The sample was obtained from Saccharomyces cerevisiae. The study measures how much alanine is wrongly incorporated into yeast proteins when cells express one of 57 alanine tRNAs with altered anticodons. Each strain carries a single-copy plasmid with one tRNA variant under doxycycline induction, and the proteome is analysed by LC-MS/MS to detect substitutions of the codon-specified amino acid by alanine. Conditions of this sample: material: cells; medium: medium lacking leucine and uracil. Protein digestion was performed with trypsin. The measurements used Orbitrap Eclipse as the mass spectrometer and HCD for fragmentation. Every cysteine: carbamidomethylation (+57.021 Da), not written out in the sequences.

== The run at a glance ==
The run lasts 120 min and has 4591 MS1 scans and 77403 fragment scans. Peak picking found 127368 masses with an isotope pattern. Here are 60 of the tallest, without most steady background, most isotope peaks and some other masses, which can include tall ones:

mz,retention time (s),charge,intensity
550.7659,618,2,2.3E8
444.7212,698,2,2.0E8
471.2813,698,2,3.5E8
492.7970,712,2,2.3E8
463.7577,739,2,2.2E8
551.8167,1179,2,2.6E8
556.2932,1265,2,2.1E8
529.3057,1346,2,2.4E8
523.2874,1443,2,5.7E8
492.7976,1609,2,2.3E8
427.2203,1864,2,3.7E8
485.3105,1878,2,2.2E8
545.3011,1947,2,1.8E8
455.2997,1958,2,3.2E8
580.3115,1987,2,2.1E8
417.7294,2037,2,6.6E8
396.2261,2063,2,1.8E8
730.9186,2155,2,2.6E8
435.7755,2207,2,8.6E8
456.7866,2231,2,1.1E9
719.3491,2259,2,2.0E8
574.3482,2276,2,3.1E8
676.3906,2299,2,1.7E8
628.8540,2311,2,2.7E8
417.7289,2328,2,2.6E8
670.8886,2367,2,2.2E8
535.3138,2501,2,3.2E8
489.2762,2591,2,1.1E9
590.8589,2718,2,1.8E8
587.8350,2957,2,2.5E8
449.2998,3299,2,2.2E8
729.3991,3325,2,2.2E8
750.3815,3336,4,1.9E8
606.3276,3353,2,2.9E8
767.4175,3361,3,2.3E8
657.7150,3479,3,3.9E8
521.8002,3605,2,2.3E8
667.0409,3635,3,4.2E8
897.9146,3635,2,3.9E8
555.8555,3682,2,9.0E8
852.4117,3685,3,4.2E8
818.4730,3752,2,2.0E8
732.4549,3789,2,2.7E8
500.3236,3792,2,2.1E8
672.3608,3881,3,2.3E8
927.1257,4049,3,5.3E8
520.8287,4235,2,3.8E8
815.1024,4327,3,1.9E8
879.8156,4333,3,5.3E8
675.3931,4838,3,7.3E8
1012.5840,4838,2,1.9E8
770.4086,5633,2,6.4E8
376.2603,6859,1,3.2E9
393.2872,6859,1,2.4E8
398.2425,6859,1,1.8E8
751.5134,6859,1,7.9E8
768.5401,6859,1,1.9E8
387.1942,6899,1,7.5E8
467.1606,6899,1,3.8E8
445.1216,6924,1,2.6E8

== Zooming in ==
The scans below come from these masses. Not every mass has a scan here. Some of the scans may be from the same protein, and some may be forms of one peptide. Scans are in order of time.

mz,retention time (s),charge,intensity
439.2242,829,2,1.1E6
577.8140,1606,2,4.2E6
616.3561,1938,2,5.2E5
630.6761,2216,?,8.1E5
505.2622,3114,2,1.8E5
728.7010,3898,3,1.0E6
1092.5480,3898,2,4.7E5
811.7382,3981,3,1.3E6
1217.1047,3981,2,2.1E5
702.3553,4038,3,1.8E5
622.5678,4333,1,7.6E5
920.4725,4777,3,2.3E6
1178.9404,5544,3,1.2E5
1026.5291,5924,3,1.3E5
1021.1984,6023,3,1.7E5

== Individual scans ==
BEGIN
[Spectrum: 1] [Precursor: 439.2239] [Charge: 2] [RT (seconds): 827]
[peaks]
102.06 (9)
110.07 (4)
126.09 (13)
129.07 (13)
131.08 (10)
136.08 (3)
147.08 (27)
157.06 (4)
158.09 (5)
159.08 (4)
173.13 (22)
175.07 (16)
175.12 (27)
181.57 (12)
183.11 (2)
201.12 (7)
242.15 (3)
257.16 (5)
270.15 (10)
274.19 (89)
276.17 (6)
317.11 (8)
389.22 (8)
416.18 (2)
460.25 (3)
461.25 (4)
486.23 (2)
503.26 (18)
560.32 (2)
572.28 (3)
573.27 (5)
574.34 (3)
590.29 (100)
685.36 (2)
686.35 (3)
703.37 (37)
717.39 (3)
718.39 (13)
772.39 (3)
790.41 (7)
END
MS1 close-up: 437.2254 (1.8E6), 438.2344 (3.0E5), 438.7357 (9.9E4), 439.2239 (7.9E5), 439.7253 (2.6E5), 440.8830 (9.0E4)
Sequence: SSLSNDVR
Estimated confidence: 99%
Marked peaks: 147.08 [a_2], 157.06 [b_2-H2O], 158.09 [y_1-NH3], 173.13 [int. SL-CO], 175.07 [b_2], 175.12 [y_1], 183.11 [int. SL-H2O], 201.12 [int. SL], 257.16 [y_2-NH3], 270.15 [b_3-H2O], 274.19 [y_2], 317.11 [int. SND], 389.22 [y_3], 416.18 [int. SNDV], 486.23 [y_4-NH3], 503.26 [y_4], 572.28 [y_5-H2O], 573.27 [y_5-NH3], 590.29 [y_5], 685.36 [y_6-H2O], 686.35 [y_6-NH3], 703.37 [y_6], 772.39 [y_7-H2O], 790.41 [y_7]

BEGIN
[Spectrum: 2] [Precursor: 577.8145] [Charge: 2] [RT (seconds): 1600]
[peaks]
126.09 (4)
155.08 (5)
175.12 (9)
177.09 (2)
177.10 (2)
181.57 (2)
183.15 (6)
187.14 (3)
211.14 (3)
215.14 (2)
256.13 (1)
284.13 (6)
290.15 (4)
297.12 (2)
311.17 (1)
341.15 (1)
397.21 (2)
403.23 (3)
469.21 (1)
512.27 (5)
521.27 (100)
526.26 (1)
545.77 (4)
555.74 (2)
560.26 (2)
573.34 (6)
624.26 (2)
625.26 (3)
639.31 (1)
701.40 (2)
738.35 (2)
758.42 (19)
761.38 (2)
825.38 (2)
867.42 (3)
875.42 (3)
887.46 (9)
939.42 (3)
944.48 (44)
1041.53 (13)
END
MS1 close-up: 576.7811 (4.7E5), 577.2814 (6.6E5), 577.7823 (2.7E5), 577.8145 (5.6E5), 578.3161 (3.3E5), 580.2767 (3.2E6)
Sequence: LPGEGQK[Acetyl]IDR
Estimated confidence: 99%
Marked peaks: 126.09 [Imm-K(ac)-NH3], 155.08 [int. PG], 175.12 [y_1], 183.15 [a_2], 211.14 [b_2], 284.13 [int. PGE], 290.15 [y_2], 341.15 [int. PGEG], 397.21 [b_4], 403.23 [y_3], 469.21 [int. PGEGQ], 512.27 [y_9-H2O²⁺], 521.27 [y_9²⁺], 573.34 [y_4], 639.31 [int. PGEGQK[Acetyl]], 701.40 [y_5], 758.42 [y_6], 887.46 [y_7], 944.48 [y_8], 1041.53 [y_9]

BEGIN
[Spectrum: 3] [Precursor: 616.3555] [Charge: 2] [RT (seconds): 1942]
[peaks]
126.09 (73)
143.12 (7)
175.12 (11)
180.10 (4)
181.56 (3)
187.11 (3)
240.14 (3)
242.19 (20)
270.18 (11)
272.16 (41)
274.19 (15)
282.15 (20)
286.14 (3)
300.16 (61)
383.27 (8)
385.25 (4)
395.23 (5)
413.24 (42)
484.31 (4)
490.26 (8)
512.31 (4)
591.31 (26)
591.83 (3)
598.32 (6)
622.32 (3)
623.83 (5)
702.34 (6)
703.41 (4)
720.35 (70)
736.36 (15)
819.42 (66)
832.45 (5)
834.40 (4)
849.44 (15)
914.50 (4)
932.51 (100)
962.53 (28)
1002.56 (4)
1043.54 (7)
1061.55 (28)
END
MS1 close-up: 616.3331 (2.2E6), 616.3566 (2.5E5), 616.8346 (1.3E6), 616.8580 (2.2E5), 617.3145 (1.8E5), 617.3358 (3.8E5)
Sequence: K[Acetyl]VLLNTTSSAR
Estimated confidence: 75%
Marked peaks: 126.09 [Imm-K(ac)-NH3], 143.12 [a_1], 175.12 [y_1], 242.19 [a_2], 270.18 [b_2], 383.27 [b_3], 622.32 [y_6], 736.36 [y_7], 849.44 [y_8], 962.53 [y_9]

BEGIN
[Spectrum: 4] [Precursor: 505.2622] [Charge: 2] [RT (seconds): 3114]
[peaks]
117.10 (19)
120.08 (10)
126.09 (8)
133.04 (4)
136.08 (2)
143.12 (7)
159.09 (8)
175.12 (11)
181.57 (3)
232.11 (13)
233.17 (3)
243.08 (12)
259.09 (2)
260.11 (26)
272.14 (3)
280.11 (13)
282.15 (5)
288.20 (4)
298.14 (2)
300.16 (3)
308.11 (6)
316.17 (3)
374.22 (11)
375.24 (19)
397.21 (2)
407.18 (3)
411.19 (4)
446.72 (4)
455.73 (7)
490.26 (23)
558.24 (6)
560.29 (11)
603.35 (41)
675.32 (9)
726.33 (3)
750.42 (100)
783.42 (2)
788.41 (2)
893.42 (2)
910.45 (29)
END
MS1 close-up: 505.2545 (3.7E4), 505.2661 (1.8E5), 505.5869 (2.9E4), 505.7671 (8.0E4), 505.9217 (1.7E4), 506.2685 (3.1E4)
Sequence: VCFIDSIR
Estimated confidence: 99%
Marked peaks: 120.08 [Imm-F], 133.04 [Imm-C(cam)], 175.12 [y_1], 232.11 [a_2], 260.11 [b_2], 280.11 [int. CF-CO], 288.20 [y_2], 308.11 [int. CF], 375.24 [y_3], 407.18 [b_3], 446.72 [y_7-H2O²⁺], 455.73 [y_7²⁺], 490.26 [y_4], 603.35 [y_5], 750.42 [y_6], 893.42 [y_7-NH3], 910.45 [y_7]

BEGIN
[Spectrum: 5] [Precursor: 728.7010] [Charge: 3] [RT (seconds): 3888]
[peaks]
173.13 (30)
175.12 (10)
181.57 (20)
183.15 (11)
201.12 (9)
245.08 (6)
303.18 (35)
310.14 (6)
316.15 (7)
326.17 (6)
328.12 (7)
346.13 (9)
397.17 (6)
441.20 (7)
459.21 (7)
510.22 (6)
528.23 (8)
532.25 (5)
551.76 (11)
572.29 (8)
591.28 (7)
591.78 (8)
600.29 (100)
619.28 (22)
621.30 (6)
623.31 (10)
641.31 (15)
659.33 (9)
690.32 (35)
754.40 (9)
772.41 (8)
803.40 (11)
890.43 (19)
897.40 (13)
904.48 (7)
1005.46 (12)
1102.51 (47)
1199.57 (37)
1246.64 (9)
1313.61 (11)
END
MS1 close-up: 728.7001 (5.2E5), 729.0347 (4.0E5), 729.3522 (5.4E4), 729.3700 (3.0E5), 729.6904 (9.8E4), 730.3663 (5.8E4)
Sequence: SLDETLLVNPPDSLASNDQR
Estimated confidence: 99%
Marked peaks: 173.13 [a_2], 175.12 [y_1], 201.12 [b_2], 245.08 [int. DE], 303.18 [y_2], 310.14 [y_5²⁺], 316.15 [b_3], 328.12 [int. DET-H2O], 346.13 [int. DET], 397.17 [int. PPDS], 459.21 [int. LDET], 528.23 [b_5-H2O], 532.25 [y_4], 551.76 [y_10²⁺], 591.28 [y_11-H2O²⁺], 591.78 [y_11-NH3²⁺], 600.29 [y_11²⁺], 619.28 [y_5], 641.31 [b_6-H2O], 659.33 [b_6], 690.32 [y_6], 754.40 [b_7-H2O], 772.41 [b_7], 803.40 [y_7], 890.43 [y_8], 1005.46 [y_9], 1102.51 [y_10], 1199.57 [y_11], 1313.61 [y_12]

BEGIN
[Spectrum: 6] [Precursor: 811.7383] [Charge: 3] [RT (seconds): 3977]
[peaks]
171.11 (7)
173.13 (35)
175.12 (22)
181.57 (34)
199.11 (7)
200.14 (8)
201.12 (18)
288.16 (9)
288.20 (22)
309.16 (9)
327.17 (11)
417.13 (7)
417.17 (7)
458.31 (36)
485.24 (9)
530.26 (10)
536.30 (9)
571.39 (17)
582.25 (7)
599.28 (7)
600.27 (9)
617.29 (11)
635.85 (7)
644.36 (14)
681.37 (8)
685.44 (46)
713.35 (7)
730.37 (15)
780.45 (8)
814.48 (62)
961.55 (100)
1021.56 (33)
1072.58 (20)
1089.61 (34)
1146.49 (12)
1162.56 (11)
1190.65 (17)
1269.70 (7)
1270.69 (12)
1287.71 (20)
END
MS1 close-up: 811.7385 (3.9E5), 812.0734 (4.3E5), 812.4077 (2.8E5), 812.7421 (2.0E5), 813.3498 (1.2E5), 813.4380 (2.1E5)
Sequence: SLSSQNIDADDPTQFENLK[Acetyl]LR
Estimated confidence: 99%
Marked peaks: 171.11 [int. PT-CO], 173.13 [a_2], 175.12 [y_1], 199.11 [int. PT], 201.12 [b_2], 288.16 [b_3], 288.20 [y_2], 309.16 [int. PTQ-H2O], 327.17 [int. PTQ], 417.13 [int. DADD], 417.17 [int. SSQN], 458.31 [y_3], 485.24 [b_5-H2O], 536.30 [y_8-H2O²⁺], 571.39 [y_4], 599.28 [b_6-H2O], 600.27 [b_6-NH3], 617.29 [b_6], 635.85 [y_10-NH3²⁺], 644.36 [y_10²⁺], 685.44 [y_5], 713.35 [b_7-NH3], 730.37 [b_7], 814.48 [y_6], 961.55 [y_7], 1072.58 [y_8-NH3], 1089.61 [y_8], 1146.49 [b_11], 1190.65 [y_9], 1269.70 [y_10-H2O], 1270.69 [y_10-NH3], 1287.71 [y_10]

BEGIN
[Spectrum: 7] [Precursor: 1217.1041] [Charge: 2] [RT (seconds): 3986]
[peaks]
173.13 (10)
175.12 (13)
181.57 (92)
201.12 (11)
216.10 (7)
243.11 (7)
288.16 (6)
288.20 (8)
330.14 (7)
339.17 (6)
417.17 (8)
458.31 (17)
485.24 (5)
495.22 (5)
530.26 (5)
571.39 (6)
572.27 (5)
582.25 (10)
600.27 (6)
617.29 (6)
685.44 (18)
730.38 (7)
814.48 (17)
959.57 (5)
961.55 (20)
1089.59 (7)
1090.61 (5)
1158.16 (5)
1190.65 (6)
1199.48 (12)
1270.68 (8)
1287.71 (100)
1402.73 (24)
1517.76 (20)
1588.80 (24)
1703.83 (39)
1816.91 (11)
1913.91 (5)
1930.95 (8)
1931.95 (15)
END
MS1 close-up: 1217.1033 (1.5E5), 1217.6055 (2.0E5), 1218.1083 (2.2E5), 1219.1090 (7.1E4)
Same neutral mass as scan 6, in a different charge state and at about the same time. Recurring here: scan 6's y_2, y_3, y_4, y_5, y_6, y_7, y_9 and y_10.
Sequence: SLSSQNIDADDPTQFENLK[Acetyl]LR
Estimated confidence: 99%
Marked peaks: 173.13 [a_2], 175.12 [y_1], 201.12 [b_2], 216.10 [int. SQ], 243.11 [int. QN], 288.16 [b_3], 288.20 [y_2], 330.14 [int. SQN], 417.17 [int. SSQN], 458.31 [y_3], 485.24 [b_5-H2O], 571.39 [y_4], 600.27 [b_6-NH3], 617.29 [b_6], 685.44 [y_5], 730.38 [b_7], 814.48 [y_6], 961.55 [y_7], 1190.65 [y_9], 1270.68 [y_10-NH3], 1287.71 [y_10], 1402.73 [y_11], 1517.76 [y_12], 1588.80 [y_13], 1703.83 [y_14], 1816.91 [y_15], 1913.91 [y_16-NH3], 1930.95 [y_16], 1931.95 [y_16 M+1]

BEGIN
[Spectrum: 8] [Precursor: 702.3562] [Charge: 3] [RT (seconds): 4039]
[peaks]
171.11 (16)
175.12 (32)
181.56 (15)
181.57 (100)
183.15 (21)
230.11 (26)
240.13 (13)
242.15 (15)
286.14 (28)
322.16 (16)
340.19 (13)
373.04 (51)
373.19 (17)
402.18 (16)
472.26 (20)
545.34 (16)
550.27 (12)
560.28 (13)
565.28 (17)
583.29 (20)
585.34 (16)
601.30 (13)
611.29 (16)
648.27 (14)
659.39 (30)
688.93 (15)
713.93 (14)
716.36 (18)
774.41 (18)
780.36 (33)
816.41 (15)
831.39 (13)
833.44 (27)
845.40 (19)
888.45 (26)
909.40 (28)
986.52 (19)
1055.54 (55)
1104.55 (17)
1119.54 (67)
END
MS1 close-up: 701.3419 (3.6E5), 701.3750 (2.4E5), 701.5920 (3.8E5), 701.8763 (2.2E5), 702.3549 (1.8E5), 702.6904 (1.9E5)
Sequence: VMAK[Acetyl]ICAK[Acetyl]PLETELDM[Oxidation]R
Estimated confidence: 75%
Marked peaks: 175.12 [y_1], 322.16 [y_2], 340.19 [int. PLE], 373.19 [b_6²⁺], 402.18 [int. CAK[Acetyl]], 472.26 [b_4], 550.27 [y_4], 560.28 [y_9²⁺], 585.34 [b_5], 716.36 [y_6-CH4SO], 780.36 [y_6], 816.41 [b_7], 845.40 [y_7-CH4SO], 909.40 [y_7], 986.52 [b_8], 1055.54 [y_9-CH4SO], 1119.54 [y_9]

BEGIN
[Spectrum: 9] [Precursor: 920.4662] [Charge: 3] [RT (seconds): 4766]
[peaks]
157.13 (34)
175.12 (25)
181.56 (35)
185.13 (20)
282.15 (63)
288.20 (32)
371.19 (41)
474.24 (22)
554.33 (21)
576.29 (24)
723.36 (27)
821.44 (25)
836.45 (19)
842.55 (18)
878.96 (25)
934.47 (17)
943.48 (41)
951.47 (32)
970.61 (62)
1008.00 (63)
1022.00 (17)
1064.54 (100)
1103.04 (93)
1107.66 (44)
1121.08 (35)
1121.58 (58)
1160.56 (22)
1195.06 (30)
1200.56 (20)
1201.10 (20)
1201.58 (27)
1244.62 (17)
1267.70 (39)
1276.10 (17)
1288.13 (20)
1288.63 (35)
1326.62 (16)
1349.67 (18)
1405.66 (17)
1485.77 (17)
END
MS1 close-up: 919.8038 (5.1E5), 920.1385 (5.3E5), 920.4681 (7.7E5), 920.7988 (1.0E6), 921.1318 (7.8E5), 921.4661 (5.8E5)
Sequence: ALSSCILEEDSSSLCHGASLLK[Acetyl]AIR
Estimated confidence: 99%
Marked peaks: 157.13 [a_2], 175.12 [y_1], 185.13 [b_2], 288.20 [y_2], 474.24 [int. SCIL], 554.33 [y_10²⁺], 821.44 [y_15²⁺], 842.55 [y_7], 878.96 [y_16²⁺], 934.47 [y_17-H2O²⁺], 943.48 [y_17²⁺], 970.61 [y_9], 1008.00 [y_18²⁺], 1064.54 [y_19²⁺], 1107.66 [y_10], 1121.08 [y_20²⁺], 1121.58 [y_20²⁺ M+1], 1201.10 [y_21²⁺], 1244.62 [y_22²⁺], 1267.70 [y_11], 1288.13 [y_23²⁺], 1288.63 [y_23²⁺ M+1]

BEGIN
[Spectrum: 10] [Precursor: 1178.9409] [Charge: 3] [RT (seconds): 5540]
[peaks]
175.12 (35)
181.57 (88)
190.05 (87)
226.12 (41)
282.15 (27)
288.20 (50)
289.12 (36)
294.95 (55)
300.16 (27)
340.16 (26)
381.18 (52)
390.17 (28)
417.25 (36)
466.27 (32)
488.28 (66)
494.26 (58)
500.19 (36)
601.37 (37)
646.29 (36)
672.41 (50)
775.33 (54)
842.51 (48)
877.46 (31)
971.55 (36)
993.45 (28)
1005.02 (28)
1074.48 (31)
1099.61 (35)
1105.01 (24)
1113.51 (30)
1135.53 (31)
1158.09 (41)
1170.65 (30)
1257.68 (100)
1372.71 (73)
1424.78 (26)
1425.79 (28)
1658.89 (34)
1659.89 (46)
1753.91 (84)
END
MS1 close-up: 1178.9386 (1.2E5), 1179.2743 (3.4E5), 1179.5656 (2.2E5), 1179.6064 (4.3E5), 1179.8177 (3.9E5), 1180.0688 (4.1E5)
Sequence: TLQK[Acetyl]FK[Acetyl]EFDPQTTNNPHYVDSILVFEALR
Estimated confidence: 35%
Marked peaks: 175.12 [y_1], 288.20 [y_2], 488.28 [y_4], 1424.78 [y_12], 1425.79 [y_12 M+1], 1658.89 [y_14], 1659.89 [y_14 M+1]

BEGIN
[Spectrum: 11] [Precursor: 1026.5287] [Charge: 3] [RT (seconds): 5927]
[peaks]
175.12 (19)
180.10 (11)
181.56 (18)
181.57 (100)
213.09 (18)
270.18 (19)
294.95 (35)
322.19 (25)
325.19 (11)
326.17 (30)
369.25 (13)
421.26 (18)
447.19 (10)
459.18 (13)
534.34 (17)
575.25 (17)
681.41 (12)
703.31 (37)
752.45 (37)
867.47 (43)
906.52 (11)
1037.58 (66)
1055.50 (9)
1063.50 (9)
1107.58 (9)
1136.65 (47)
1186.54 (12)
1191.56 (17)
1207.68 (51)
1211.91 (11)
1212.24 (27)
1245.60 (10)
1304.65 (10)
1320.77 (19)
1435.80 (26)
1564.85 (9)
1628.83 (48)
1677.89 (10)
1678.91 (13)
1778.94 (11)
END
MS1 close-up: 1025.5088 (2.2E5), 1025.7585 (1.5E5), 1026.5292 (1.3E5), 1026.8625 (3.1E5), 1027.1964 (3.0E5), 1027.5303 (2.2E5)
Sequence: LM[Oxidation]DAQQPDSIAITNQDLAVK[Acetyl]DAFLVFR
Estimated confidence: 99%
Marked peaks: 175.12 [y_1], 213.09 [int. PD], 270.18 [int. VK[Acetyl]], 322.19 [y_2], 421.26 [y_3], 447.19 [b_4], 459.18 [int. TNQD], 534.34 [y_4], 575.25 [b_5], 681.41 [y_5], 703.31 [b_6], 752.45 [y_6], 867.47 [y_7], 1037.58 [y_8], 1136.65 [y_9], 1186.54 [b_11], 1207.68 [y_10], 1320.77 [y_11], 1435.80 [y_12], 1677.89 [y_14], 1678.91 [y_14 M+1], 1778.94 [y_15]

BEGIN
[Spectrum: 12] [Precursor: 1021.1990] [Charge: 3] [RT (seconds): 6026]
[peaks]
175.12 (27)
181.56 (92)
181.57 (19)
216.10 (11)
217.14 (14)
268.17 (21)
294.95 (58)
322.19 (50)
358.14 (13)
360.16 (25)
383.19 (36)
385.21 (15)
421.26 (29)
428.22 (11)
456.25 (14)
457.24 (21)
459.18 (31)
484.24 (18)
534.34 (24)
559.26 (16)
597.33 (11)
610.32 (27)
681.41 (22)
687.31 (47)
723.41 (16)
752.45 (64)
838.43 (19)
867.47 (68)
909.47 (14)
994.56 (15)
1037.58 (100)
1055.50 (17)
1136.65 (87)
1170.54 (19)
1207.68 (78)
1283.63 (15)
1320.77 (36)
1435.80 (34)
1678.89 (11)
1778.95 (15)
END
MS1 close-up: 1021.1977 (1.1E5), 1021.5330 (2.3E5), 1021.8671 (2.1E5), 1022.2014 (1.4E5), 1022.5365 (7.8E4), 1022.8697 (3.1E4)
Compared with scan 11, the neutral mass is about 15.99 Da lighter. Shared peaks include that scan's y_6, y_7, y_8, y_9, y_10, y_11, y_12 and y_15. Shifted by that mass: scan 11's b_5 to 559.26, b_6 to 687.31, b_11 to 1170.54.
Sequence: LMDAQQPDSIAITNQDLAVK[Acetyl]DAFLVFR
Estimated confidence: 99%
Marked peaks: 175.12 [y_1], 216.10 [int. TN], 217.14 [a_2], 322.19 [y_2], 358.14 [int. NQD], 360.16 [b_3], 385.21 [int. VK[Acetyl]D], 421.26 [y_3], 428.22 [int. QDLA], 456.25 [int. AVK[Acetyl]D], 457.24 [int. ITNQ], 459.18 [int. TNQD], 484.24 [int. PDSIA], 534.34 [y_4], 559.26 [b_5], 597.33 [int. PDSIAI], 681.41 [y_5], 687.31 [b_6], 752.45 [y_6], 867.47 [y_7], 1037.58 [y_8], 1136.65 [y_9], 1170.54 [b_11], 1207.68 [y_10], 1283.63 [b_12], 1320.77 [y_11], 1435.80 [y_12], 1778.95 [y_15]

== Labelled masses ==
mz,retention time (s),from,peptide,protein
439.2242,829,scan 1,SSLSNDVR,SEC7
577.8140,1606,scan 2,LPGEGQK[Acetyl]IDR,SEC7
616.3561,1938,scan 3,K[Acetyl]VLLNTTSSAR (uncertain),"SEC7, if the peptide is right"
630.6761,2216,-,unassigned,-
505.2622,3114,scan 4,VCFIDSIR,SEC7
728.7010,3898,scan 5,SLDETLLVNPPDSLASNDQR,SEC7
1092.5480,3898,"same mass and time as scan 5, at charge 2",SLDETLLVNPPDSLASNDQR,SEC7
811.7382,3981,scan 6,SLSSQNIDADDPTQFENLK[Acetyl]LR,SEC7
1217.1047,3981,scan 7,SLSSQNIDADDPTQFENLK[Acetyl]LR,SEC7
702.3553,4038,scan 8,VMAK[Acetyl]ICAK[Acetyl]PLETELDM[Oxidation]R (uncertain),"SEC7, if the peptide is right"
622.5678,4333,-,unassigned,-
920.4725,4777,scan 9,ALSSCILEEDSSSLCHGASLLK[Acetyl]AIR,SEC7
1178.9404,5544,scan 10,TLQK[Acetyl]FK[Acetyl]EFDPQTTNNPHYVDSILVFEALR (only a guess),"SEC7, if the peptide is right"
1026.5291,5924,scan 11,LM[Oxidation]DAQQPDSIAITNQDLAVK[Acetyl]DAFLVFR,SEC7
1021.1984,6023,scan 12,LMDAQQPDSIAITNQDLAVK[Acetyl]DAFLVFR,SEC7

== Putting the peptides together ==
- Scans 1, 2, 4, 5, 6, 7, 9, 11 and 12: 7 peptides of ADP-ribosylation factor guanine nucleotide-exchange factor SEC7 (SEC7, P11075). These scans cover residues 307-326, 369-393, 479-505, 560-567, 779-786, 807-827 and 920-929 of its 2009 residues. Scans 3, 8 and 10 may belong here too.